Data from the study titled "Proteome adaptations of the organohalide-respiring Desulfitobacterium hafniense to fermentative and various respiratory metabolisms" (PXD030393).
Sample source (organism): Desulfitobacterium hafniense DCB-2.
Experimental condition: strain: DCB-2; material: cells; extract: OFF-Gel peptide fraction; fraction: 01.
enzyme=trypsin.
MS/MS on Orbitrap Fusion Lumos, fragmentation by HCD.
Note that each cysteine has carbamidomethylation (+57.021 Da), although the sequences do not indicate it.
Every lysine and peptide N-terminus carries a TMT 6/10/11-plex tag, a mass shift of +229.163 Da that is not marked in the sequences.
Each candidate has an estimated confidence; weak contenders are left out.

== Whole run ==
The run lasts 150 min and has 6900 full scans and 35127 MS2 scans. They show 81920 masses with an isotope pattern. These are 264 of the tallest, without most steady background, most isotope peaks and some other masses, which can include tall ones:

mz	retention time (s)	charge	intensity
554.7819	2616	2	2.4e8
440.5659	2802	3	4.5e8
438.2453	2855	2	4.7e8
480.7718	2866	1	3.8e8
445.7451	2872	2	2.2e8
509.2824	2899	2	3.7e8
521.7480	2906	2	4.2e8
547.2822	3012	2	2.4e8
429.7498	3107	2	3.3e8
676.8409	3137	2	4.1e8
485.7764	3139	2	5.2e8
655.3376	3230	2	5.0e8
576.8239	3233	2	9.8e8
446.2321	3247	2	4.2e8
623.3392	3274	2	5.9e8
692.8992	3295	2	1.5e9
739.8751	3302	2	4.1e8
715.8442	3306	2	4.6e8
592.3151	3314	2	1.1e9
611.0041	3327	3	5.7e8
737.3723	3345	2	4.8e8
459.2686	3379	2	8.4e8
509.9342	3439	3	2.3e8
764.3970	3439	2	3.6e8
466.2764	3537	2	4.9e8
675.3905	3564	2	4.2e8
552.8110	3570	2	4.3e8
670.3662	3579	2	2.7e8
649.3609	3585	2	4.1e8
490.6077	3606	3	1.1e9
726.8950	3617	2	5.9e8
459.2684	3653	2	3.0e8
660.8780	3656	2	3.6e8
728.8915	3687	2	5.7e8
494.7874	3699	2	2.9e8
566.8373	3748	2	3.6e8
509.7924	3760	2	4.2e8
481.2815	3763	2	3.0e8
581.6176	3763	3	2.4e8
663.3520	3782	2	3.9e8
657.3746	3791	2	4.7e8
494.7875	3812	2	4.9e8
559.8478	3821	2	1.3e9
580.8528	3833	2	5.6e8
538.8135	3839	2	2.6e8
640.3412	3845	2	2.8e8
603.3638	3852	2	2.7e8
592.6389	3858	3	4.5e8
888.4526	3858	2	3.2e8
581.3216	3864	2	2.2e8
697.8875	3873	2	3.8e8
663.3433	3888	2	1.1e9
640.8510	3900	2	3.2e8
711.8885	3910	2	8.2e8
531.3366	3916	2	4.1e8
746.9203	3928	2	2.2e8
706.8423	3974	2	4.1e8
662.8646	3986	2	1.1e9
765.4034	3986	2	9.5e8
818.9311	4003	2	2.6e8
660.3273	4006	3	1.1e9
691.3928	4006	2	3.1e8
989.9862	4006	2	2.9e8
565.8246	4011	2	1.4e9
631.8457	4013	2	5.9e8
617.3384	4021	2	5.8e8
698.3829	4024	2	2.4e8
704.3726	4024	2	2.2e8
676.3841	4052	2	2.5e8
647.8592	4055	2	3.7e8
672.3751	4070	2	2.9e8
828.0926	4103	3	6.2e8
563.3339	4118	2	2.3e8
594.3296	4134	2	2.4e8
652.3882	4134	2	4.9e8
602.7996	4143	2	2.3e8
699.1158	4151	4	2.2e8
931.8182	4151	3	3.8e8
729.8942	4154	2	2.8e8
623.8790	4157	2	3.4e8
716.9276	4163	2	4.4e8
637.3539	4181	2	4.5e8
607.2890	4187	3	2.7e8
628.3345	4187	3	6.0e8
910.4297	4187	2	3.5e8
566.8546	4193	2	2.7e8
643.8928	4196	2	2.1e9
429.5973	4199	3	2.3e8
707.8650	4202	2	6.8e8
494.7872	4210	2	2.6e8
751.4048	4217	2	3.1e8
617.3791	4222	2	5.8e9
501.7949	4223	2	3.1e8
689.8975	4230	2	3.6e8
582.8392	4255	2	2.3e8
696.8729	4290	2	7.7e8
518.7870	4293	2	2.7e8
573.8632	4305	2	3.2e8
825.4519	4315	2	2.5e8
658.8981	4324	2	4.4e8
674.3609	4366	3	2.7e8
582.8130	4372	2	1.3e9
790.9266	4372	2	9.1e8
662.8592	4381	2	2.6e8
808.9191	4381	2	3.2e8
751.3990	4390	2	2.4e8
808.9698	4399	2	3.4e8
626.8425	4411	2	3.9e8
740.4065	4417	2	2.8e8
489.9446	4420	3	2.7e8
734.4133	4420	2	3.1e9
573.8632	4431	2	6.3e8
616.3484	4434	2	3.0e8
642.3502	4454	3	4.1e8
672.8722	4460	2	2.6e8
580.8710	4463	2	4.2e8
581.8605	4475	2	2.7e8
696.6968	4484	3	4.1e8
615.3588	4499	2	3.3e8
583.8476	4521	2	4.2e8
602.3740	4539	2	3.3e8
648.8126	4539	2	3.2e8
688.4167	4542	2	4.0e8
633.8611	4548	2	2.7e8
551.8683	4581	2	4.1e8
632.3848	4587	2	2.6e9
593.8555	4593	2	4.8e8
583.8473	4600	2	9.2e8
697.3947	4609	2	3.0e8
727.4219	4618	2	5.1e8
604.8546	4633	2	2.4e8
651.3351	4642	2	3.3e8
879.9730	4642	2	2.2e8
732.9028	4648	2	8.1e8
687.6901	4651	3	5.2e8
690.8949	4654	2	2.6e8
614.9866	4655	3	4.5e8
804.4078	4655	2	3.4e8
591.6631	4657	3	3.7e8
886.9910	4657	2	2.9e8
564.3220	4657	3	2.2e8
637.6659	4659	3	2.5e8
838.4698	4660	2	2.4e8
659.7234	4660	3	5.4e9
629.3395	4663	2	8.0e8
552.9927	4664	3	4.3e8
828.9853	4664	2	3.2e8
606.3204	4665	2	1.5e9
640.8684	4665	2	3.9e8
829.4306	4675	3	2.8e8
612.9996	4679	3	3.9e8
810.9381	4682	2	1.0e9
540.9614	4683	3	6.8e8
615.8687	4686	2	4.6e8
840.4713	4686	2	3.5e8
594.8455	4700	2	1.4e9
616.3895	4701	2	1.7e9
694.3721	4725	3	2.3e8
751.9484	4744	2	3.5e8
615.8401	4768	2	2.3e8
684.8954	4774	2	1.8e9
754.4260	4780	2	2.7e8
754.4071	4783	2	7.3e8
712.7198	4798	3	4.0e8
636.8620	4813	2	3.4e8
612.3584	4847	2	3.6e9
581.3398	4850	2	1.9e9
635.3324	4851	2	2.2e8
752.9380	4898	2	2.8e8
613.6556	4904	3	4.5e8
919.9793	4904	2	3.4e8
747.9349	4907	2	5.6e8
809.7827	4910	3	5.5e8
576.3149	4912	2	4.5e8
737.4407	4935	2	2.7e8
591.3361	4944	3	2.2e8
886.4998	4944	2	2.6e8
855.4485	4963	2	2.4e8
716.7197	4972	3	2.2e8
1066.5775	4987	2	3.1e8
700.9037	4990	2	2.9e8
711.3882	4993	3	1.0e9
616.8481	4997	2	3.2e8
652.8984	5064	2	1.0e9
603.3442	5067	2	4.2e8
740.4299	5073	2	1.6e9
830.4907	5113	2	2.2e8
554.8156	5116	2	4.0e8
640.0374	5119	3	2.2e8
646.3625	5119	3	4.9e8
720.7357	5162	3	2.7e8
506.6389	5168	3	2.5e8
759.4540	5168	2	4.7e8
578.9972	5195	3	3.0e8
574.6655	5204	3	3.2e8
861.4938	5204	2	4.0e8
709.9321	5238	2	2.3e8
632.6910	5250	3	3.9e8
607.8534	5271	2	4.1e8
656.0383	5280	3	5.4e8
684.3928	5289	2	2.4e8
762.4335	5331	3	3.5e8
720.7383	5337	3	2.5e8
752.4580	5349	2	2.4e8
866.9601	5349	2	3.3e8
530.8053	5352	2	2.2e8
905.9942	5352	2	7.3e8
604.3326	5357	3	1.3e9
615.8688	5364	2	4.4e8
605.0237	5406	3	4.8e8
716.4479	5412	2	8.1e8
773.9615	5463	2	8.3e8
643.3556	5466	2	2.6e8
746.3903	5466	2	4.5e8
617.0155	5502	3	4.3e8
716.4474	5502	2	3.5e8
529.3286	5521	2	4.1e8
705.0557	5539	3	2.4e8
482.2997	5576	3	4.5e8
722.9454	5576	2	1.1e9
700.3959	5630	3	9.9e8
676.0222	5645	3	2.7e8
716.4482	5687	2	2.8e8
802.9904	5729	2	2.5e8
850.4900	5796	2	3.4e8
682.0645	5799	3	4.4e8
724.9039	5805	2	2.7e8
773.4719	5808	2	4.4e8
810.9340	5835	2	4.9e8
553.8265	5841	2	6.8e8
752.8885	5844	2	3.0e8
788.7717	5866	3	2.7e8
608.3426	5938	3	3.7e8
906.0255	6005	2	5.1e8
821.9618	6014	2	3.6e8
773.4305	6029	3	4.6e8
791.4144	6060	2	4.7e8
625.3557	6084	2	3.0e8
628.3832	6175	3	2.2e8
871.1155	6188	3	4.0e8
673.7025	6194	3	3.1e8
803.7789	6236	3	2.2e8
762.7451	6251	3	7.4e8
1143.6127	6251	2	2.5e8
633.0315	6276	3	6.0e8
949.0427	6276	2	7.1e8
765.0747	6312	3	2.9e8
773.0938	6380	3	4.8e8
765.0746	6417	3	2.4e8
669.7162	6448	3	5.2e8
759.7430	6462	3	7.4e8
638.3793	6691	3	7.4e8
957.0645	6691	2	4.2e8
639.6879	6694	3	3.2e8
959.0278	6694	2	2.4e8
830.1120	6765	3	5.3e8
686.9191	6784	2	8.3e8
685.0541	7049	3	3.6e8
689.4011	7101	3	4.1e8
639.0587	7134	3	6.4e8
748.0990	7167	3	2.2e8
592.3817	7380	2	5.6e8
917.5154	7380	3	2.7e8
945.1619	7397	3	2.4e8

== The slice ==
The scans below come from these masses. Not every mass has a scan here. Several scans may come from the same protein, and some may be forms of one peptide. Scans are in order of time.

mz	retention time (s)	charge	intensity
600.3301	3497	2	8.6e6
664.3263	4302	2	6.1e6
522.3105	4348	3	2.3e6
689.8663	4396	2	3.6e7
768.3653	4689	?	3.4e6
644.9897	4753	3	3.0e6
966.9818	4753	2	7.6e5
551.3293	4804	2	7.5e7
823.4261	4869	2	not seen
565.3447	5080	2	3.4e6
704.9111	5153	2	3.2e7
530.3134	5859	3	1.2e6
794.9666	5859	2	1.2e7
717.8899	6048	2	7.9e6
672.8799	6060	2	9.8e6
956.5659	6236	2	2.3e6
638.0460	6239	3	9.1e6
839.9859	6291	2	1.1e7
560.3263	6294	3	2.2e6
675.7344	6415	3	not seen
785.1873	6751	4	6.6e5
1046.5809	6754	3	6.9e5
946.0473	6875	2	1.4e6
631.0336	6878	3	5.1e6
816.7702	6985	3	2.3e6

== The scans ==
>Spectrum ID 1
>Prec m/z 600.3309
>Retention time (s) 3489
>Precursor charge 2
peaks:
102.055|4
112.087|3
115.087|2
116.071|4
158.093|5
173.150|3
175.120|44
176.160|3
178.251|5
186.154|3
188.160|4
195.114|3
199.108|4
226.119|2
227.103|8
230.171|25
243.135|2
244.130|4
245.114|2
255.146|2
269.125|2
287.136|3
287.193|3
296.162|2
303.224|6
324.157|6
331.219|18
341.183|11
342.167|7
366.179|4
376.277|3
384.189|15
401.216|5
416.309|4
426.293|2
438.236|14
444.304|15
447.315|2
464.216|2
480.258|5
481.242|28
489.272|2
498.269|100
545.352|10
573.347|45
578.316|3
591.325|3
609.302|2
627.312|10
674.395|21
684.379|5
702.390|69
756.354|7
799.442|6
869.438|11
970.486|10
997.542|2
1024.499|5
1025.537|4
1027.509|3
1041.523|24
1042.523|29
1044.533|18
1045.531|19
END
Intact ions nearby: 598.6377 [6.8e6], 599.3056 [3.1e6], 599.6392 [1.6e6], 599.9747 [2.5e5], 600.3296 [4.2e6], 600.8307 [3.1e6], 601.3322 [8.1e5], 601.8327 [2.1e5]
Match: TLEEPPER
Posterior probability: 0.99
Labelled peaks:
- y4+, 498.269
- b4+, 702.390
- b3+, 573.347
- y1+, 175.120
- y4-NH3+, 481.242
- tag ion, 230.171
- a4+, 674.395
- b1+, 331.219
- b2+, 444.304
- y3-NH3+, 384.189
- y7+, 869.438
- a3+, 545.352
- y5+, 627.312
- internal EP, 227.103
- y6+, 756.354
- a1+, 303.224
- b5+, 799.442
- internal EPP, 324.157
- y1-NH3+, 158.093
- y3+, 401.216
- y4-H2O+, 480.258
- b4-H2O+, 684.379
- a2+, 416.309
- E immonium, 102.055
- b7+, 1025.537
- internal EP-CO, 199.108
- precursor-H2O++, 591.325
- R-NH3 immonium, 112.087
- y2-NH3+, 287.136
- internal PP, 195.114
- a7+, 997.542
- internal LE, 243.135
- b2-H2O+, 426.293
- y5-H2O+, 609.302

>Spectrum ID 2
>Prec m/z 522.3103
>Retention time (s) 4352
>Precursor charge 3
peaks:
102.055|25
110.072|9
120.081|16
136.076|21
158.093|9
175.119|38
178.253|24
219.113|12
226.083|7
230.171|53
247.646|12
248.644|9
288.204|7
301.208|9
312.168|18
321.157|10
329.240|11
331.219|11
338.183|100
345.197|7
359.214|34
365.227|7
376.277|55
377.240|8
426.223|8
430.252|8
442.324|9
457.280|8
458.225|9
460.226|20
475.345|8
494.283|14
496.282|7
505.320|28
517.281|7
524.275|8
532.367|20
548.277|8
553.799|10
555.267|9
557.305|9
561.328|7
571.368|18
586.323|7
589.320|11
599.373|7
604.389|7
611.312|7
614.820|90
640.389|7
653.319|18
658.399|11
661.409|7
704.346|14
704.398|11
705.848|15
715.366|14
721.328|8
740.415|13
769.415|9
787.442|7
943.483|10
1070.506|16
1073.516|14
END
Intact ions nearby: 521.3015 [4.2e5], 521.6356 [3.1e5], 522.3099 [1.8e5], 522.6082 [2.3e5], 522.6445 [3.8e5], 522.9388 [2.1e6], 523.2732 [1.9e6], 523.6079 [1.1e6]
Match: RIEEFEGVK
Posterior probability: 0.90
Labelled peaks:
- y1+, 376.277
- tag ion, 230.171
- E immonium, 102.055
- y3+, 532.367
- F immonium, 120.081
- b4-NH3+, 740.415
- y2+, 475.345
- y4+, 661.409
- b6++, 517.281
- b8-H2O++, 586.323

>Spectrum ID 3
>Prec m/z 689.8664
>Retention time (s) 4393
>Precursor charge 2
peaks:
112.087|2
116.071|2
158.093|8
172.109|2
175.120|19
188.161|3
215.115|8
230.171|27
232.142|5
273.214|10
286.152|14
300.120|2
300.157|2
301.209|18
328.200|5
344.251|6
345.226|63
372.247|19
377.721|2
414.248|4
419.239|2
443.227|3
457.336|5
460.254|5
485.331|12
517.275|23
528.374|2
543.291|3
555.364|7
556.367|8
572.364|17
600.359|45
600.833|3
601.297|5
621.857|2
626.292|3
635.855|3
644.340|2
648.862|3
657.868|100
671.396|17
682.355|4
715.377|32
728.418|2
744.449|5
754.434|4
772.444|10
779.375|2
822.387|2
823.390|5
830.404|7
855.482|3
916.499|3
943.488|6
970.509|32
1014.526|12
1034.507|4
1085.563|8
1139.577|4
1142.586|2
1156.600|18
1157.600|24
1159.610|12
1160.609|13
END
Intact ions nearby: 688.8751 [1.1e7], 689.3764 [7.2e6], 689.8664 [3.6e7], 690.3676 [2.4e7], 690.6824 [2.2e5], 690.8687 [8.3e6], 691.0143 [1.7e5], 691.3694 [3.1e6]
Match: AALDATM(ox)DLGR
Posterior probability: 0.99
Labelled peaks:
- precursor-CH4SO++, 657.868
- y3+, 345.226
- b4+, 600.359
- y7-CH4SO+, 715.377
- b8-CH4SO+, 970.509
- tag ion, 230.171
- b2+, 372.247
- y1+, 175.120
- b1+, 301.209
- b5+, 671.396
- a4+, 572.364
- b3+, 485.331
- y10-CH4SO+, 1014.526
- b6+, 772.444
- a1+, 273.214
- y1-NH3+, 158.093
- y2-NH3+, 215.115
- y8-CH4SO+, 830.404
- y9-CH4SO+, 943.488
- a2+, 344.251
- a6+, 744.449
- y4+, 460.254
- y3-NH3+, 328.200
- a3+, 457.336
- y2+, 232.142
- b6-H2O+, 754.434
- b8+, 1034.507
- b7-CH4SO+, 855.482
- y5-CH4SO+, 543.291
- y4-NH3+, 443.227
- y6-CH4SO+, 644.340
- internal ALD, 300.157
- y7+, 779.375
- R-NH3 immonium, 112.087

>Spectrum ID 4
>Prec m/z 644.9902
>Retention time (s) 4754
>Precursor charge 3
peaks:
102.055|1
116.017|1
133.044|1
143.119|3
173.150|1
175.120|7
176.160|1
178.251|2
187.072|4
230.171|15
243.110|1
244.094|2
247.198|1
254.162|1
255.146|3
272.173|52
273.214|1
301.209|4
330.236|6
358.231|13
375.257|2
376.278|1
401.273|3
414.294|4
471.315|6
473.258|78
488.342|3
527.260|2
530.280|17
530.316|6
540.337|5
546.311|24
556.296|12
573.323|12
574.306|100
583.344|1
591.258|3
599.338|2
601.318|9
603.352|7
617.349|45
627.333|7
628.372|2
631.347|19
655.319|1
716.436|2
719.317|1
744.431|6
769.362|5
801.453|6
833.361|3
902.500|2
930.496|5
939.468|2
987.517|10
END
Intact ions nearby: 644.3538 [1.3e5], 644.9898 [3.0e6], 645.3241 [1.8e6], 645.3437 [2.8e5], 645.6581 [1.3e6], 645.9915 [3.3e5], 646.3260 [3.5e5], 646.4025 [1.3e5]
Match: ALGCLGEGINQGM(ox)DPR
Posterior probability: 0.99
Labelled peaks:
- y2+, 272.173
- b4+, 631.347
- tag ion, 230.171
- b8+, 987.517
- a4+, 603.352
- y1+, 175.120
- b6+, 801.453
- b5+, 744.431
- b3+, 471.315
- b7+, 930.496
- y7-CH4SO+, 769.362
- b2+, 414.294
- b1+, 301.209
- y2-NH3+, 255.146
- y7+, 833.361
- y5+, 591.258
- a5+, 716.436
- a7+, 902.500
- y5-CH4SO+, 527.260
- y9-CH4SO+, 939.468
- internal GEG, 244.094
- y6-CH4SO+, 655.319
- a1+, 273.214
- E immonium, 102.055
- C(cam) immonium, 133.044
- y2-H2O+, 254.162
- y6+, 719.317

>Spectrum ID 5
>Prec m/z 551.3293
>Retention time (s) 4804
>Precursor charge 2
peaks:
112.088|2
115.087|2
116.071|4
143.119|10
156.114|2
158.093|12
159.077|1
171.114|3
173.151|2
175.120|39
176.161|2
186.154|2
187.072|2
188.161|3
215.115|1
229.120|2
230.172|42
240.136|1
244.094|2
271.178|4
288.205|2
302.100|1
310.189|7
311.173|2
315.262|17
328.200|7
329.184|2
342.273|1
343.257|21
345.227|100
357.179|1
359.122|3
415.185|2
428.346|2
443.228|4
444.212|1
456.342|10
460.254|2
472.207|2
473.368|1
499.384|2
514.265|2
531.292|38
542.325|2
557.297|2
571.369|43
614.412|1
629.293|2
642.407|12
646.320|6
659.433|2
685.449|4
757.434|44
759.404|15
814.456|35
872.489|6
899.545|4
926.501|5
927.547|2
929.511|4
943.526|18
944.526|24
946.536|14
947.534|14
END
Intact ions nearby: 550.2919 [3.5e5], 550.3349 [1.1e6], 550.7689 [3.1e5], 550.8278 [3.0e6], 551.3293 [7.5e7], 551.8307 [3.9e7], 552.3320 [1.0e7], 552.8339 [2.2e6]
Match: ILDADGIR
Posterior probability: 0.99
Labelled peaks:
- y3+, 345.227
- b5+, 757.434
- b3+, 571.369
- tag ion, 230.172
- y1+, 175.120
- y5+, 531.292
- b6+, 814.456
- b1+, 343.257
- a1+, 315.262
- y7+, 759.404
- b4+, 642.407
- y1-NH3+, 158.093
- b2+, 456.342
- internal GI-CO, 143.119
- y3-NH3+, 328.200
- y6+, 646.320
- a7+, 899.545
- y4-NH3+, 443.228
- y2-NH3+, 271.178
- internal GI, 171.114
- internal DADG, 359.122
- internal DA, 187.072
- internal ADG, 244.094
- internal LD, 229.120
- y4+, 460.254
- precursor-H2O++, 542.325
- internal LDAD, 415.185
- y2+, 288.205
- y6-NH3+, 629.293
- y5-NH3+, 514.265
- R-NH3 immonium, 112.088
- b7+, 927.547
- a2+, 428.346
- internal DAD, 302.100
- a4+, 614.412
- internal DA-CO, 159.077
- internal ADGI, 357.179

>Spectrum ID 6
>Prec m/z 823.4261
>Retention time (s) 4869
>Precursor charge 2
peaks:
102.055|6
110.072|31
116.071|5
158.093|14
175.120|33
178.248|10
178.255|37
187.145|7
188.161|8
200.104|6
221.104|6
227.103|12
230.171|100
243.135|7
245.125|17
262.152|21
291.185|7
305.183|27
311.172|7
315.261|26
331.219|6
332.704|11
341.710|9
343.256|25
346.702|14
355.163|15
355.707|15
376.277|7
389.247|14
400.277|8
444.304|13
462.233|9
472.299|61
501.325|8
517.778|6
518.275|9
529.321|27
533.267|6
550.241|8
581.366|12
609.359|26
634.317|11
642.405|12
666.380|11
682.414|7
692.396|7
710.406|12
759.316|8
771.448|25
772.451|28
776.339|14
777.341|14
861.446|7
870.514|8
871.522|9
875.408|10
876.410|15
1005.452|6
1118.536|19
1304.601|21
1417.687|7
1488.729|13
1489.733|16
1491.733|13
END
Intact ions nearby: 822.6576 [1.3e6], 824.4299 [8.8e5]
Match: LGEIEVPEQCSR
Posterior probability: 0.98
Labelled peaks:
- tag ion, 230.171
- y1+, 175.120
- b3+, 529.321
- a1+, 315.261
- b1+, 343.256
- b5+, 771.448
- y2+, 262.152
- y2-NH3+, 245.125
- internal PEQ, 355.163
- y6+, 776.339
- y1-NH3+, 158.093
- b4+, 642.405
- y7+, 875.408
- b6+ iso1, 871.522
- y6-NH3+, 759.316
- y4+, 550.241
- b2+, 400.277
- a3+, 501.325
- b6+, 870.514
- E immonium, 102.055

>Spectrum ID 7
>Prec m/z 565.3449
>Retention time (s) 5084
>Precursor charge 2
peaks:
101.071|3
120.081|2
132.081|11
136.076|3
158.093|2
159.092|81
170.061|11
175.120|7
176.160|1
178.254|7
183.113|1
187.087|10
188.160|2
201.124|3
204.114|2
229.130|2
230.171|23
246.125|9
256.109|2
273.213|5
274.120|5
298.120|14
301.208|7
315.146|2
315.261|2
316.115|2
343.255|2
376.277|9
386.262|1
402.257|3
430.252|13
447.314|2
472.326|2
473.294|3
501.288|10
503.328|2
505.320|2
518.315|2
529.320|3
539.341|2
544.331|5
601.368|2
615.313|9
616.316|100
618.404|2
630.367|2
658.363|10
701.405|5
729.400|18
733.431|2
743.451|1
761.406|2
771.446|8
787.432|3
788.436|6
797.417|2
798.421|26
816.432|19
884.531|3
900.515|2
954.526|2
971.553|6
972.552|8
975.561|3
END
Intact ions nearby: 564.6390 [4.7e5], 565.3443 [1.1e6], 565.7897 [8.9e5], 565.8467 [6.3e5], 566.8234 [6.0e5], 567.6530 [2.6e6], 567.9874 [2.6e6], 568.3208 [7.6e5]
Match: LGEELLAR
Posterior probability: 0.90
Labelled peaks:
- tag ion, 230.171
- b4+, 658.363
- b5+, 771.446
- y1+, 175.120
- b3+, 529.320
- y7+, 787.432
- b6+, 884.531
- b1+, 343.255
- y4+, 472.326
- y1-NH3+, 158.093
- a4+, 630.367
- y2-NH3+, 229.130
- a1+, 315.261
- y5+, 601.368
- a5+, 743.451

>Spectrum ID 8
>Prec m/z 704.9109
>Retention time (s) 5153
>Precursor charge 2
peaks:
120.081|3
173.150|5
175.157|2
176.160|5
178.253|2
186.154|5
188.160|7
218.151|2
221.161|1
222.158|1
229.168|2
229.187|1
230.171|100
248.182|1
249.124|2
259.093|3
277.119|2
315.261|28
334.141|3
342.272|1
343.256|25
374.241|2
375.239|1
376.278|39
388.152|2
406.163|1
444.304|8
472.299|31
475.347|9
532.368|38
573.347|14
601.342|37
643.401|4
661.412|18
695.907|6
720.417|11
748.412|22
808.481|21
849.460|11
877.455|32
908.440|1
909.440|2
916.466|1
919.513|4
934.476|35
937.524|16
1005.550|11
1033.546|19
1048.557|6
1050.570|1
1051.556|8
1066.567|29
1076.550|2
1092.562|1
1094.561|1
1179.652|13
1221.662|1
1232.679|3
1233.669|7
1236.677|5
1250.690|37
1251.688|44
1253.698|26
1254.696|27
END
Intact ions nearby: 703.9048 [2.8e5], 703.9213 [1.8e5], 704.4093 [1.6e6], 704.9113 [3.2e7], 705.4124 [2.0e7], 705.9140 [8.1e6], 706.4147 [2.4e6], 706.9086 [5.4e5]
Relative to scan 2, this peptide measures about 156.10 Da lighter. Shared peaks include that scan's y1+, y2+, y3+ and y4+.
Match: IEEFEGVK
Posterior probability: 0.99
Labelled peaks:
- tag ion, 230.171
- y1+, 376.278
- y3+, 532.368
- b3+, 601.342
- b6+, 934.476
- b5+, 877.455
- b2+, 472.299
- y7+, 1066.567
- a1+, 315.261
- b1+, 343.256
- b4+, 748.412
- y5+, 808.481
- b7+, 1033.546
- y4+, 661.412
- y6+, 937.524
- a3+, 573.347
- a7+, 1005.550
- a4+, 720.417
- a5+, 849.460
- y2+, 475.347
- a2+, 444.304
- precursor-H2O++, 695.907
- y7-H2O+, 1048.557
- y6-H2O+, 919.513
- y4-H2O+, 643.401
- internal EE, 259.093
- F immonium, 120.081
- internal FEG, 334.141
- internal EF, 277.119
- internal EEF-H2O, 388.152
- internal EF-CO, 249.124
- internal EEF, 406.163
- b6-H2O+, 916.466

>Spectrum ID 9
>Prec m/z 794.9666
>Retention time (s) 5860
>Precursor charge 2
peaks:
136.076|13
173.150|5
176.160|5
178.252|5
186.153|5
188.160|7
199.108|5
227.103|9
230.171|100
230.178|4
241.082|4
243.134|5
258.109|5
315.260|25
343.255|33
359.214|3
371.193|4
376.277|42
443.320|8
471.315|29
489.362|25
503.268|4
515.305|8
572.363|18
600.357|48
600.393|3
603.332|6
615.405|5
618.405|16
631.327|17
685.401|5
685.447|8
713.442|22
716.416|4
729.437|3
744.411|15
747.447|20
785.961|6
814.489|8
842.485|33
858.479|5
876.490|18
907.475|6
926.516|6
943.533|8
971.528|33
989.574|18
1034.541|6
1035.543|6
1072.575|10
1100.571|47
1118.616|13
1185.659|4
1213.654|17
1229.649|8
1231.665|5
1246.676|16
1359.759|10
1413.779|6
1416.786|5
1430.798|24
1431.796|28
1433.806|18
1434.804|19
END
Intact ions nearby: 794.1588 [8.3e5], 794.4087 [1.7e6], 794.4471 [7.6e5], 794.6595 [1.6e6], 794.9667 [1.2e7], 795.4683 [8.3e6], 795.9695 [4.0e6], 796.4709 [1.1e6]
Match: LQELEEEIK
Posterior probability: 0.99
Labelled peaks:
- tag ion, 230.171
- b3+, 600.357
- b7+, 1100.571
- y1+, 376.277
- b5+, 842.485
- b1+, 343.255
- b6+, 971.528
- b2+, 471.315
- y2+, 489.362
- a1+, 315.260
- b4+, 713.442
- y4+, 747.447
- a3+, 572.363
- y6+, 989.574
- y5+, 876.490
- b8+, 1213.654
- y8+, 1246.676
- y3+, 618.405
- y7+, 1118.616
- a7+, 1072.575
- y8-NH3+, 1229.649
- a4+, 685.447
- a6+, 943.533
- a2+, 443.320
- a5+, 814.489
- precursor-H2O++, 785.961
- internal QE, 258.109
- y5-H2O+, 858.479
- internal EL, 243.134
- internal QEL, 371.193
- a8+, 1185.659
- y3-H2O+, 600.393
- y4-H2O+, 729.437

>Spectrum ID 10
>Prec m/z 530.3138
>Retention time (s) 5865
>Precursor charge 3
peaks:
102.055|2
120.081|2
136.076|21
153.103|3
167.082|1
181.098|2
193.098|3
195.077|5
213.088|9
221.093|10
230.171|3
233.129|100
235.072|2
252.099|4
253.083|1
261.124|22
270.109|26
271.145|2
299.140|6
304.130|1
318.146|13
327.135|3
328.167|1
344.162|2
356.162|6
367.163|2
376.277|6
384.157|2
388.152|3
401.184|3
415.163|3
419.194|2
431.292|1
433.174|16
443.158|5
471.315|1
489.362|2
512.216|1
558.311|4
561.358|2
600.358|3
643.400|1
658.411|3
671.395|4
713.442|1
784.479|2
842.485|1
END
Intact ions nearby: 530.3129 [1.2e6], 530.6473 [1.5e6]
Same neutral mass as scan 9, at another charge and at about the same time. Recurring here: that scan's b2+, b3+, b4+, b5+, y1+ and y2+.
Match: LQELEEEIK
Posterior probability: 0.90
Labelled peaks:
- y1+, 376.277
- b3+, 600.358
- tag ion, 230.171
- y2+, 489.362
- E immonium, 102.055
- b5+, 842.485
- b4+, 713.442
- b2+, 471.315

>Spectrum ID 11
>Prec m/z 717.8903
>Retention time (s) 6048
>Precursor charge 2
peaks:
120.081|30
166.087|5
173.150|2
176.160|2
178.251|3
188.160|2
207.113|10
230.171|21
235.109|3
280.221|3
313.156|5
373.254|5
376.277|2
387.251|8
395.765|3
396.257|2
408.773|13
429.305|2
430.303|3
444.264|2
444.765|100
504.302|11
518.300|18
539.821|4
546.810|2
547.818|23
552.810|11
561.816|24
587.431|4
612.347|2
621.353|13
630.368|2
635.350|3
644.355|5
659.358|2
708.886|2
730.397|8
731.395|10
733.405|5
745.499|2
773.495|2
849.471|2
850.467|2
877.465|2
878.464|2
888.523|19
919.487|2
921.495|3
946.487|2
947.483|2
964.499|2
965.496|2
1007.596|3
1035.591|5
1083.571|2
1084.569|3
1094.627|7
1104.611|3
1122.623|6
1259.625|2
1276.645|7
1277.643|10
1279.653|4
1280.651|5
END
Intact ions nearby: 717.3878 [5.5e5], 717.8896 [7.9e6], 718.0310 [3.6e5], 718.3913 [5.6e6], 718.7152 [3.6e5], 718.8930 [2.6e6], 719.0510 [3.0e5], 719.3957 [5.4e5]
Match: KGEDFSFF
Posterior probability: 0.99
Labelled peaks:
- b4++, 444.765
- F immonium, 120.081
- b6++, 561.816
- tag ion, 230.171
- b4+, 888.523
- b5++, 518.300
- b6-H2O++, 552.810
- internal FS-CO, 207.113
- a6+, 1094.627
- b6+, 1122.623
- b5+, 1035.591
- y1+, 166.087
- y2+, 313.156
- b1+, 587.431
- b7++, 635.350
- a5+, 1007.596
- b6-H2O+, 1104.611
- internal FS, 235.109
- b3+, 773.495
- a3+, 745.499
- precursor-H2O++, 708.886

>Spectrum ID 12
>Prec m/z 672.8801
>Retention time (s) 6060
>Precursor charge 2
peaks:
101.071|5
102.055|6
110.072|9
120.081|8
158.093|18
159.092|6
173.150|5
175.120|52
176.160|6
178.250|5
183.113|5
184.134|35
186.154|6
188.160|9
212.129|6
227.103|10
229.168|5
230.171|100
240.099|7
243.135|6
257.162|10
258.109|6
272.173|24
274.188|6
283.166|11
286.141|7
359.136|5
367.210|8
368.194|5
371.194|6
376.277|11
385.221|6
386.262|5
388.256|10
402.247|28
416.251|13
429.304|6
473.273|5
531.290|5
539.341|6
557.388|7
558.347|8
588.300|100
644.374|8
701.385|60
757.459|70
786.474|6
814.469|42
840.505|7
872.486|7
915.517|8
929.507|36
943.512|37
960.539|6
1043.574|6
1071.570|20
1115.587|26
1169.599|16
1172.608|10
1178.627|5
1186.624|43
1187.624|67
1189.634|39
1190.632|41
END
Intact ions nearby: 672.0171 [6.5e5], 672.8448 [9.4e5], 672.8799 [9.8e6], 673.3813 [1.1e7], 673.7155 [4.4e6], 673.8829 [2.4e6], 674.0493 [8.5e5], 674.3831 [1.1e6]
Match: WGDILEQVR
Posterior probability: 0.99
Labelled peaks:
- b3+, 588.300
- tag ion, 230.171
- y6+, 757.459
- b4+, 701.385
- y1+, 175.120
- b5+, 814.469
- b6+, 943.512
- y8+, 929.507
- y3+, 402.247
- b7+, 1071.570
- y1-NH3+, 158.093
- b1+, 416.251
- a1+, 388.256
- y2-NH3+, 257.162
- a6+, 915.517
- y5+, 644.374
- internal EQ-H2O, 240.099
- internal GDI, 286.141
- y7+, 872.486
- y3-NH3+, 385.221
- a5+, 786.474
- W immonium, 159.092
- y2+, 274.188
- internal EQ, 258.109
- internal LEQ, 371.194
- E immonium, 102.055
- a7+, 1043.574
- internal LE, 243.135
- Q immonium, 101.071
- y4+, 531.290
- b2+, 473.273

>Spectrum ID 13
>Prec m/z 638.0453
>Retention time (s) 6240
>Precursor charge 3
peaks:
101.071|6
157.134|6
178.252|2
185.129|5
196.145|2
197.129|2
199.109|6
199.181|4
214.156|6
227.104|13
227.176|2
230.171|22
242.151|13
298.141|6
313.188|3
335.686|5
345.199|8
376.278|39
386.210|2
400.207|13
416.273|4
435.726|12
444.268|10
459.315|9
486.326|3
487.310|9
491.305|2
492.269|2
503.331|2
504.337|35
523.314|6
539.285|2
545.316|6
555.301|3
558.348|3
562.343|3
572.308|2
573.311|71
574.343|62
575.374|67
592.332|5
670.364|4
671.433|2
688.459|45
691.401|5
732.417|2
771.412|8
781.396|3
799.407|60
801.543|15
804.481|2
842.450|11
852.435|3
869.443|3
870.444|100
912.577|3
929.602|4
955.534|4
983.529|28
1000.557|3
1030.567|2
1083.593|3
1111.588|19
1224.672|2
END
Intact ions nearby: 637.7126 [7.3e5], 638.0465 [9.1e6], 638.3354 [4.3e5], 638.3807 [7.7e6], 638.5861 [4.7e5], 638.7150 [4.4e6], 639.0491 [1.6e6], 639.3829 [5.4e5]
Match: DVEPEALQIIAQK
Posterior probability: 0.99
Labelled peaks:
- b6+, 870.444
- b3+, 573.311
- y3+, 575.374
- b5+, 799.407
- y4+, 688.459
- y1+, 376.278
- y2+, 504.337
- b7+, 983.529
- tag ion, 230.171
- b8+, 1111.588
- y5+, 801.543
- internal EP, 227.104
- internal LQ, 242.151
- a6+, 842.450
- b2+, 444.268
- y2-NH3+, 487.310
- b1+, 345.199
- a5+, 771.412
- internal PEA, 298.141
- internal AL-CO, 157.134
- Q immonium, 101.071
- internal EP-CO, 199.109
- y12+++, 523.314
- a3+, 545.316
- internal LQ-CO, 214.156
- internal AL, 185.129
- a7+, 955.534
- internal II-CO, 199.181
- y6+, 929.602
- b4+, 670.364
- a2+, 416.273
- b6-H2O+, 852.435
- b5-H2O+, 781.396
- a8+, 1083.593
- y2-H2O+, 486.326
- b3-H2O+, 555.301
- y6-NH3+, 912.577
- y3-NH3+, 558.348
- internal ALQ, 313.188
- y4-NH3+, 671.433
- b9+, 1224.672
- internal II, 227.176
- internal PEALQ, 539.285
Further peaks fit a co-eluting peptide: GGTFVLNCQWQPEELADK [z=4] - y2+ 491.305, y3+ 562.343, b4+ 592.332, b5+ 691.401, b6+ 804.481, y7+ 1030.567

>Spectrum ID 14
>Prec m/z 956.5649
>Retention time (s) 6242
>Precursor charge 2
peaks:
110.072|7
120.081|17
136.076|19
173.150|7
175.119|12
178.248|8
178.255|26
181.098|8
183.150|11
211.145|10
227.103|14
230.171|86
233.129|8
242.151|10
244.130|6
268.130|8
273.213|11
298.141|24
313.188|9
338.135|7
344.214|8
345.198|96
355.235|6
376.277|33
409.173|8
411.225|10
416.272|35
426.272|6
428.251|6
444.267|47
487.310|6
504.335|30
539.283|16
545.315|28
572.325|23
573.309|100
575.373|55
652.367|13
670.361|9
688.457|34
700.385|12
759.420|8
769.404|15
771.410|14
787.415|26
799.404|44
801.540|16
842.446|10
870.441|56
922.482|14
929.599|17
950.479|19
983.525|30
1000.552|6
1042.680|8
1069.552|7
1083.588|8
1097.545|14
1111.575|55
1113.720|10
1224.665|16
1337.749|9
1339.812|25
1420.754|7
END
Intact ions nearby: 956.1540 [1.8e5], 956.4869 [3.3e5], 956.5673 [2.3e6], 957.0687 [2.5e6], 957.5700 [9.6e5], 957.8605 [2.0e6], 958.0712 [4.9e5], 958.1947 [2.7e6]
The same neutral mass as scan 13, in a different charge state and at about the same time. The peaks in common include that scan's b8+, b9+, y1+, y2+, y3+, y4+, y5+ and y6+.
Match: DVEPEALQIIAQK
Posterior probability: 0.99
Labelled peaks:
- b3+, 573.309
- b1+, 345.198
- tag ion, 230.171
- b6+, 870.441
- b8+, 1111.575
- y3+, 575.373
- b2+, 444.267
- b5+, 799.404
- a2+, 416.272
- y4+, 688.457
- y1+, 376.277
- b7+, 983.525
- y2+, 504.335
- a3+, 545.315
- y10+, 1339.812
- internal PEA, 298.141
- y6+, 929.599
- b9+, 1224.665
- internal PEALQ, 539.283
- y5+, 801.540
- internal EP, 227.103
- a5+, 771.410
- internal PEALQI, 652.367
- y8+, 1113.720
- a6+, 842.446
- internal PEAL, 411.225
- internal LQ, 242.151
- b4+, 670.361
- b10+, 1337.749
- internal ALQ, 313.188
- a8+, 1083.588
- y7+, 1042.680
- internal LQI, 355.235
- y2-NH3+, 487.310
- internal ALQI, 426.272

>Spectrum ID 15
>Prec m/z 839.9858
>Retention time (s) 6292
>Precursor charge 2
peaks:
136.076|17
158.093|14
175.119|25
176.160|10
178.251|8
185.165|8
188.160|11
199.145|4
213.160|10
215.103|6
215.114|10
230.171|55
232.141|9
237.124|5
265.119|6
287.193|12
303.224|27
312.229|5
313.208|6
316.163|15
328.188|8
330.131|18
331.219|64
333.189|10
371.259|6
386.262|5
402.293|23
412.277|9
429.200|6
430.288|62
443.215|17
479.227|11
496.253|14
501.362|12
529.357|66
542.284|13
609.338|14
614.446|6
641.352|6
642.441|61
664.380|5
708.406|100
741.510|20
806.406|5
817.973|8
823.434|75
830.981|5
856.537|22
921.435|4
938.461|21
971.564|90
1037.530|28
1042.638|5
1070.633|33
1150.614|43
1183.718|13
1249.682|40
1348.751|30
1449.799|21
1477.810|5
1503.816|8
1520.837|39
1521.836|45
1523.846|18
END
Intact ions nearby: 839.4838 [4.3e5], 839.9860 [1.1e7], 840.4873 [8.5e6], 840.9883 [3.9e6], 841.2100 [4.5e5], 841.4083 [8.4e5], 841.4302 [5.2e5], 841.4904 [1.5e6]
Match: TVVLVDDVLYTGR
Posterior probability: 0.99
Labelled peaks:
- y6+, 708.406
- b7+, 971.564
- y7+, 823.434
- b3+, 529.357
- b1+, 331.219
- b2+, 430.288
- b4+, 642.441
- tag ion, 230.171
- y10+, 1150.614
- y11+, 1249.682
- b8+, 1070.633
- y12+, 1348.751
- y9+, 1037.530
- a1+, 303.224
- y1+, 175.119
- a2+, 402.293
- b6+, 856.537
- y8+, 938.461
- b5+, 741.510
- internal VDD, 330.131
- Y immonium, 136.076
- internal LVDD, 443.215
- y3-NH3+, 316.163
- y1-NH3+, 158.093
- y4+, 496.253
- y5+, 609.338
- b9+, 1183.718
- a3+, 501.362
- y4-NH3+, 479.227
- y3+, 333.189
- y2-NH3+, 215.114
- internal VL, 213.160
- y2+, 232.141
- b2-H2O+, 412.277
- internal VL-CO, 185.165
- internal LVD, 328.188
- internal YT, 265.119
- internal VD, 215.103
- internal VDDV, 429.200
- a4+, 614.446
- a8+, 1042.638
- internal YT-CO, 237.124
- precursor-H2O++, 830.981
- y7-NH3+, 806.406
- internal VVL, 312.229
- y8-NH3+, 921.435
- internal VV, 199.145

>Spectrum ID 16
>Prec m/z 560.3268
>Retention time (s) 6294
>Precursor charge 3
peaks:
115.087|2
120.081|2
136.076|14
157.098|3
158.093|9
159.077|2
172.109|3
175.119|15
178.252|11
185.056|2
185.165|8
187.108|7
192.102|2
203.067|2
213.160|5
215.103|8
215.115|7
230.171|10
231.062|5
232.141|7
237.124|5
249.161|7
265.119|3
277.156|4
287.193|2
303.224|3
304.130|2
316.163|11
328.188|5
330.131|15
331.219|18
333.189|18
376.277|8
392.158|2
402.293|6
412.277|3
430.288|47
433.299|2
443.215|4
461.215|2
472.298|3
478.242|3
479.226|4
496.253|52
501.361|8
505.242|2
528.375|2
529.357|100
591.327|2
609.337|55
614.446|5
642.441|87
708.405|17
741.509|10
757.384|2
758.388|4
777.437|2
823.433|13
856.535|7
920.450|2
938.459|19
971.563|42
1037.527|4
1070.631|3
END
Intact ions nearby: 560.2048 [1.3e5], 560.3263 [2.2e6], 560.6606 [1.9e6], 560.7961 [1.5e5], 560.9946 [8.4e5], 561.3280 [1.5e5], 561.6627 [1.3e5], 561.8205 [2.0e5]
Same neutral mass as scan 15, at another charge and at about the same time. Shared peaks include scan 15's y2+, y3+, y4+, y5+, y6+, y7+, y8+ and y9+.
Match: TVVLVDDVLYTGR
Posterior probability: 0.99
Labelled peaks:
- b3+, 529.357
- b4+, 642.441
- y5+, 609.337
- y4+, 496.253
- b2+, 430.288
- b7+, 971.563
- y8+, 938.459
- y3+, 333.189
- b1+, 331.219
- y6+, 708.405
- internal VDD, 330.131
- y1+, 175.119
- Y immonium, 136.076
- y7+, 823.433
- y3-NH3+, 316.163
- b5+, 741.509
- tag ion, 230.171
- y1-NH3+, 158.093
- a3+, 501.361
- internal VD, 215.103
- internal VL-CO, 185.165
- y2-NH3+, 215.115
- b6+, 856.535
- internal VD-CO, 187.108
- y2+, 232.141
- internal LY-CO, 249.161
- a2+, 402.293
- internal YT-CO, 237.124
- internal DD, 231.062
- internal VL, 213.160
- a4+, 614.446
- internal LVD, 328.188
- y4-NH3+, 479.226
- internal LY, 277.156
- y9+, 1037.527
- internal LVDD, 443.215
- y4-H2O+, 478.242
- b8+, 1070.631
- a1+, 303.224
- internal YT, 265.119
- b2-H2O+, 412.277
- y5-H2O+, 591.327
- internal TG, 159.077
- internal DD-CO, 203.067
- y8-H2O+, 920.450

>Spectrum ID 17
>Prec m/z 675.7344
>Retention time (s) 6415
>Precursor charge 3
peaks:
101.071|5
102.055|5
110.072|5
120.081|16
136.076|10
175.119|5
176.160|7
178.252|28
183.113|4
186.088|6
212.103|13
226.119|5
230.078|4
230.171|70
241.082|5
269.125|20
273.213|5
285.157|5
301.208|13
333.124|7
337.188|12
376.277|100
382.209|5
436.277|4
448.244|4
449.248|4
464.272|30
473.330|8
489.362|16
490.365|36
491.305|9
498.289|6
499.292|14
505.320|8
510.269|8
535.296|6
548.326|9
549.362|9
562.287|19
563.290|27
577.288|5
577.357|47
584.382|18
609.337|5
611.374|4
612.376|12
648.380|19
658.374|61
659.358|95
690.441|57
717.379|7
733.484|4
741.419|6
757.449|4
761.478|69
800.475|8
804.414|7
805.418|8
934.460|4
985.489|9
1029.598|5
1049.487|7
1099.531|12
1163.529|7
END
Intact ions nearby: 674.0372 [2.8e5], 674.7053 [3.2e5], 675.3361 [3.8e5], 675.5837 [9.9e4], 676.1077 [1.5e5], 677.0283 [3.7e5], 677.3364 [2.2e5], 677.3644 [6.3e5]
Match: AYLALYREWRPK picked at isotope +1
Posterior probability: 0.95
Labelled peaks:
- y1+, 376.277
- tag ion, 230.171
- b5+, 761.478
- b3+, 577.357
- b2+, 464.272
- b1+, 301.208
- Y immonium, 136.076
- a3+, 549.362
- y2+, 473.330
- E immonium, 102.055
- a1+, 273.213
- a5+, 733.484
- a2+, 436.277

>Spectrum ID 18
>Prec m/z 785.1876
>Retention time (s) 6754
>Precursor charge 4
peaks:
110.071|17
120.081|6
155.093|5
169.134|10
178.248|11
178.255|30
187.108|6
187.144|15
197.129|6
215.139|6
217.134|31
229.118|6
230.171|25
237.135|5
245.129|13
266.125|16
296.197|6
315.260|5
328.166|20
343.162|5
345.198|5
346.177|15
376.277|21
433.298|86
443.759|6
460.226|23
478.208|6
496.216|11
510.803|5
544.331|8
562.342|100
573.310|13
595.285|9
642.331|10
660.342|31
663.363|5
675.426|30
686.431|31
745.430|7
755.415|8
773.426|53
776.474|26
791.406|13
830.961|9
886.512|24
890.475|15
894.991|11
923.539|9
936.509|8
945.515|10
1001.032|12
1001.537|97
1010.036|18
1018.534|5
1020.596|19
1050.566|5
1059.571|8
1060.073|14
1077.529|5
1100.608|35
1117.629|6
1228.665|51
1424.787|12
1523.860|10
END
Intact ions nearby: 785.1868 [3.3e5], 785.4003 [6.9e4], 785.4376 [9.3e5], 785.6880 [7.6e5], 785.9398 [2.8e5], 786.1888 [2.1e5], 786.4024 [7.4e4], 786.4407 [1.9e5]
Match: DDLSLIDVQPVVHQTEVPFTIEGK
Posterior probability: 0.99
Labelled peaks:
- y3+, 562.342
- b7+, 1001.537
- y2+, 433.298
- b5+, 773.426
- b9+, 1228.665
- b8+, 1100.608
- b4+, 660.342
- internal PF-CO, 217.134
- y4+, 675.426
- y5+, 776.474
- tag ion, 230.171
- b6+, 886.512
- b2+, 460.226
- y1+, 376.277
- internal PFT-H2O, 328.166
- y7+, 1020.596
- b16++, 1010.036
- H immonium, 110.071
- internal HQ, 266.125
- internal TI-CO, 187.144
- internal PFT, 346.177
- b17++ iso1, 1060.073
- internal PF, 245.129
- b3+, 573.310
- b11+, 1424.787
- b16-H2O++, 1001.032
- internal HQTE, 496.216
- b14++, 894.991
- b12+, 1523.860
- b15++, 945.515
- b4-H2O+, 642.331
- internal PV-CO, 169.134
- b13++, 830.961
- y6+, 923.539
- y3-H2O+, 544.331
- b15-H2O++, 936.509
- b5-H2O+, 755.415
- b17++, 1059.571
- a5+, 745.430
- F immonium, 120.081
- internal PVV, 296.197
- internal DL, 229.118
- internal PV, 197.129
- internal TI, 215.139
- b17-H2O++, 1050.566
- y7++, 510.803
- internal DVQ, 343.162
- internal VH, 237.135
- b1+, 345.198

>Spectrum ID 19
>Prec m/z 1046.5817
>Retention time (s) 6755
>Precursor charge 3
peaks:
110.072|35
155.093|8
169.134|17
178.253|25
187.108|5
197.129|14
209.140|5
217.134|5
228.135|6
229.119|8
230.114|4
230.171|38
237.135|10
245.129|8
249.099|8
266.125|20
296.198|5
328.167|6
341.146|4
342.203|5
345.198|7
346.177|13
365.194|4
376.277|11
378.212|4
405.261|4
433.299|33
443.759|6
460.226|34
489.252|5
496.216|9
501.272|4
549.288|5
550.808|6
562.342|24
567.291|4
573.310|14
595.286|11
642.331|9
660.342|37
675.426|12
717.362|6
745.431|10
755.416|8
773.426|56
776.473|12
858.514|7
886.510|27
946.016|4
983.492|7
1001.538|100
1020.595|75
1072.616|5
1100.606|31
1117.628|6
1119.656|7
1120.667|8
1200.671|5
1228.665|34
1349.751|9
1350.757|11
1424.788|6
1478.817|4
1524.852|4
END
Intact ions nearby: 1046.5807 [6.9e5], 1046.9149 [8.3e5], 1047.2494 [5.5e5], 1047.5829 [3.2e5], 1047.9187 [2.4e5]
The same neutral mass as scan 18, in a different charge state and at about the same time. Recurring here: that scan's b9+, b11+, y1+, y2+, y3+, y4+, y5+ and y7+.
Match: DDLSLIDVQPVVHQTEVPFTIEGK
Posterior probability: 0.99
Labelled peaks:
- b7+, 1001.538
- y7+, 1020.595
- b5+, 773.426
- tag ion, 230.171
- b4+, 660.342
- H immonium, 110.072
- b9+, 1228.665
- b2+, 460.226
- y2+, 433.299
- b8+, 1100.606
- b6+, 886.510
- y3+, 562.342
- internal HQ, 266.125
- internal PV-CO, 169.134
- b3+, 573.310
- internal PV, 197.129
- internal PFT, 346.177
- y4+, 675.426
- y5+, 776.473
- y1+, 376.277
- y10+ iso1, 1350.757
- a5+, 745.431
- internal VH, 237.135
- b4-H2O+, 642.331
- internal HQTE, 496.216
- y10+, 1349.751
- b5-H2O+, 755.416
- internal DL, 229.119
- internal PF, 245.129
- y8+ iso1, 1120.667
- y8+, 1119.656
- a6+, 858.514
- b1+, 345.198
- b11+, 1424.788
- internal PFT-H2O, 328.167
- internal VQ, 228.135
- internal LID, 342.203
- internal PVV, 296.198
- a9+, 1200.671
- internal VH-CO, 209.140
- internal PF-CO, 217.134
- a8+, 1072.616
- internal VHQ, 365.194
- internal QT, 230.114

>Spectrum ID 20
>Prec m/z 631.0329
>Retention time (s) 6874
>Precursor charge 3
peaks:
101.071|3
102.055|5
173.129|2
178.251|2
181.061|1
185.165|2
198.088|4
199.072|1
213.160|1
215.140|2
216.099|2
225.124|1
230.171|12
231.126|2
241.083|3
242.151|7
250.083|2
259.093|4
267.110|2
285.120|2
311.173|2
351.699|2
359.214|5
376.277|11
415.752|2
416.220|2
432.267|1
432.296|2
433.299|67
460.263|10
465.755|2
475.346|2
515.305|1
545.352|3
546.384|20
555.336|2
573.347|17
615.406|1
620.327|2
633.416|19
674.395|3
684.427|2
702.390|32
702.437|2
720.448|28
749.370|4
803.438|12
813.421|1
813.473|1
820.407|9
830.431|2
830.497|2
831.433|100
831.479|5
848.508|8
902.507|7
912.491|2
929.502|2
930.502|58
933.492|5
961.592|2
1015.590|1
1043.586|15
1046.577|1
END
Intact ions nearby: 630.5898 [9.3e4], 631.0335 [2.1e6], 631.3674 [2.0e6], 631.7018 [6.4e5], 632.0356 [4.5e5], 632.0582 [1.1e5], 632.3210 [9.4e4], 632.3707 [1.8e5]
Match: ETIEEVLQSSLGK
Posterior probability: 0.99
Labelled peaks:
- b5+, 831.433
- y2+, 433.299
- b6+, 930.502
- b4+, 702.390
- y5+, 720.448
- y3+, 546.384
- y4+, 633.416
- b3+, 573.347
- b7+, 1043.586
- tag ion, 230.171
- a5+, 803.438
- y1+, 376.277
- b2+, 460.263
- y6+, 848.508
- internal LQ, 242.151
- a6+, 902.507
- E immonium, 102.055
- y6-NH3+, 831.479
- b1+, 359.214
- internal EE, 259.093
- internal QS-H2O, 198.088
- a3+, 545.352
- Q immonium, 101.071
- a4+, 674.395
- internal EE-H2O, 241.083
- y6-H2O+, 830.497
- b6-H2O+, 912.491
- y6-H2O++, 415.752
- internal QS, 216.099
- y7+, 961.592
- y5-H2O+, 702.437
- internal TI, 215.140
- internal VL-CO, 185.165
- b3-H2O+, 555.336
- y4-H2O+, 615.406
- a7+, 1015.590
- b5-H2O+, 813.421
- internal VL, 213.160
- a2+, 432.267

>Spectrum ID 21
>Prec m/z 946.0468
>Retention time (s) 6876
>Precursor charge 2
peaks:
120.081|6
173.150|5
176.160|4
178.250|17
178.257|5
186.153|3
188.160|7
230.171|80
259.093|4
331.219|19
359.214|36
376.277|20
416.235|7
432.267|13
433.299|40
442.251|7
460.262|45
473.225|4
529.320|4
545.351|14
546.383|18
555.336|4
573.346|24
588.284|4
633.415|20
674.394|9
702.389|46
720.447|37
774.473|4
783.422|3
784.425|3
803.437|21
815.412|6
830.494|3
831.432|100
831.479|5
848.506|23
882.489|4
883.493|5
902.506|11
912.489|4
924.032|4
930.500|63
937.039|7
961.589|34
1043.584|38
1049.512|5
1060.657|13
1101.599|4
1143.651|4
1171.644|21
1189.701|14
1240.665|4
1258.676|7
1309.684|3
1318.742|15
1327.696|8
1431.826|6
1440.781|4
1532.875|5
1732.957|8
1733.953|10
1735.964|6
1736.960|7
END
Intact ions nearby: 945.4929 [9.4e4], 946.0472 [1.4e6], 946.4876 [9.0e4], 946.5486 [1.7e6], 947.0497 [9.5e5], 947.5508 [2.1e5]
The same neutral mass as scan 20, in a different charge state and at about the same time. Shared peaks include that scan's b7+, y1+, y2+, y3+, y4+, y5+, y6+ and y7+.
Match: ETIEEVLQSSLGK
Posterior probability: 0.99
Labelled peaks:
- b5+, 831.432
- tag ion, 230.171
- b6+, 930.500
- b4+, 702.389
- b2+, 460.262
- y2+, 433.299
- b7+, 1043.584
- y5+, 720.447
- b1+, 359.214
- y7+, 961.589
- b3+, 573.346
- y6+, 848.506
- a5+, 803.437
- b8+, 1171.644
- y4+, 633.415
- y1+, 376.277
- a1+, 331.219
- y3+, 546.383
- y10+, 1318.742
- y9+, 1189.701
- a3+, 545.351
- y8+, 1060.657
- a2+, 432.267
- a6+, 902.506
- a4+, 674.394
- b10-H2O+, 1327.696
- b2-H2O+, 442.251
- precursor-H2O++, 937.039
- b9+, 1258.676
- y11+, 1431.826
- y6-NH3+, 831.479
- y12+, 1532.875
- b9-H2O+, 1240.665
- internal TIEE, 473.225
- b11-H2O+, 1440.781
- internal EE, 259.093
- b3-H2O+, 555.336
- a8+, 1143.651
- b6-H2O+, 912.489
- y6-H2O+, 830.494

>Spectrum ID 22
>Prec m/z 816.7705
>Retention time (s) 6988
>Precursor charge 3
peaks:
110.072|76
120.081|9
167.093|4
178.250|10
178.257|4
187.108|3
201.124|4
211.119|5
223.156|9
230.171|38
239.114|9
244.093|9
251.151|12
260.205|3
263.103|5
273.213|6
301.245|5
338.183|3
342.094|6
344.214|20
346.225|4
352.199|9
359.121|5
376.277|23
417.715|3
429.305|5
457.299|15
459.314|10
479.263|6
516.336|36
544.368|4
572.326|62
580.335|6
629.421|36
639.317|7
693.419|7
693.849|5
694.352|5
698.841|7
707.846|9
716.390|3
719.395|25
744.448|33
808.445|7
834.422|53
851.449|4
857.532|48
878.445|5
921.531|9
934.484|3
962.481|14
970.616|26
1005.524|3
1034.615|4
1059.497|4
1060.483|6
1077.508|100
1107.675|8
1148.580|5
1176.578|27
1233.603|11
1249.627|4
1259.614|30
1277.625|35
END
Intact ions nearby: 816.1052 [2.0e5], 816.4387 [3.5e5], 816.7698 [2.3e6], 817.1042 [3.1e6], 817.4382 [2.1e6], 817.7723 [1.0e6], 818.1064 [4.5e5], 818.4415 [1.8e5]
Match: NLDFDQDVTHLLDLGM(ox)K
Posterior probability: 0.99
Labelled peaks:
- b7+, 1077.508
- H immonium, 110.072
- b3+, 572.326
- b5+, 834.422
- y6-CH4SO+, 857.532
- tag ion, 230.171
- y4-CH4SO+, 629.421
- y3-CH4SO+, 516.336
- b9+, 1277.625
- y5-CH4SO+, 744.448
- b9-H2O+, 1259.614
- b8+, 1176.578
- y7-CH4SO+, 970.616
- b4+, 719.395
- y1+, 376.277
- b1+, 344.214
- b2+, 457.299
- b6+, 962.481
- internal HL, 251.151
- y2-CH4SO+, 459.314
- internal TH, 239.114
- F immonium, 120.081
- b10++, 707.846
- internal DQ, 244.093
- internal HL-CO, 223.156
- y6+, 921.531
- internal THL, 352.199
- y8-CH4SO+, 1107.675
- y5+, 808.445
- b10-H2O++, 698.841
- y4+, 693.419
- y3+, 580.335
- b7-NH3+, 1060.483
- internal HLLD, 479.263
- internal DF, 263.103
- b13++, 878.445
- internal TH-CO, 211.119
- a2+, 429.305
- a8+, 1148.580
- internal DQD, 359.121
- y7+, 1034.615
- internal VT, 201.124
- a9+, 1249.627
- b7-H2O+, 1059.497
- a6+, 934.484
- internal VTH, 338.183

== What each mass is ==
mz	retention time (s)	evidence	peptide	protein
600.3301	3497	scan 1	TLEEPPER	DNA-directed DNA polymerase (B8FY14)
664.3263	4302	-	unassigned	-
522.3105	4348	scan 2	RIEEFEGVK	pyrR
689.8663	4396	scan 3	AALDATM(ox)DLGR	pyrR
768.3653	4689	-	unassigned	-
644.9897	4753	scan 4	ALGCLGEGINQGM(ox)DPR	DNA-directed DNA polymerase (B8FY14)
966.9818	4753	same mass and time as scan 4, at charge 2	ALGCLGEGINQGM(ox)DPR	DNA-directed DNA polymerase (B8FY14)
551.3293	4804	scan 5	ILDADGIR	pyrR
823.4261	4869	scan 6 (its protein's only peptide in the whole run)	LGEIEVPEQCSR	PHP domain protein (B8FYQ7) (rests on one peptide)
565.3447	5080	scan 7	LGEELLAR	Radical SAM domain protein (B8G0H7)
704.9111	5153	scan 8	IEEFEGVK	pyrR
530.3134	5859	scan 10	LQELEEEIK	DNA-directed DNA polymerase (B8FY14)
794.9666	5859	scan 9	LQELEEEIK	DNA-directed DNA polymerase (B8FY14)
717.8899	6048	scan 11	KGEDFSFF	Radical SAM domain protein (B8G0H7)
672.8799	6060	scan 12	WGDILEQVR	DNA-directed DNA polymerase (B8FY14)
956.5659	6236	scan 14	DVEPEALQIIAQK	DNA-directed DNA polymerase (B8FY14)
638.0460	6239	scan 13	DVEPEALQIIAQK	DNA-directed DNA polymerase (B8FY14)
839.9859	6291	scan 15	TVVLVDDVLYTGR	pyrR
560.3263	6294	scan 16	TVVLVDDVLYTGR	pyrR
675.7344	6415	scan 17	AYLALYREWRPK picked at isotope +1	DNA-directed DNA polymerase (B8FY14)
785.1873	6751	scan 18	DDLSLIDVQPVVHQTEVPFTIEGK	pyrR
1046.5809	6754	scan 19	DDLSLIDVQPVVHQTEVPFTIEGK	pyrR
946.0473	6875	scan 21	ETIEEVLQSSLGK	DNA-directed DNA polymerase (B8FY14)
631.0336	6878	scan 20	ETIEEVLQSSLGK	DNA-directed DNA polymerase (B8FY14)
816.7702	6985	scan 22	NLDFDQDVTHLLDLGM(ox)K	Radical SAM domain protein (B8G0H7)

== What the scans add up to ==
- Scans 1, 4, 9, 10, 12, 13, 14, 17, 20 and 21: 7 peptides of DNA-directed DNA polymerase (Dhaf_0050, B8FY14). These scans cover residues 2-13, 142-149, 197-209, 263-278, 373-381, 442-450 and 495-507 of its 554 residues.
- Scans 2, 3, 5, 8, 15, 16, 18 and 19: 6 peptides of Bifunctional protein PyrR (pyrR, B8FT14). These scans cover residues 9-16, 55-63, 76-112 and 116-126 of its 183 residues.
- Scans 7, 11 and 22: 3 peptides of Radical SAM domain protein (Dhaf_4919, B8G0H7). These scans cover residues 284-300, 332-339 and 342-349 of its 476 residues.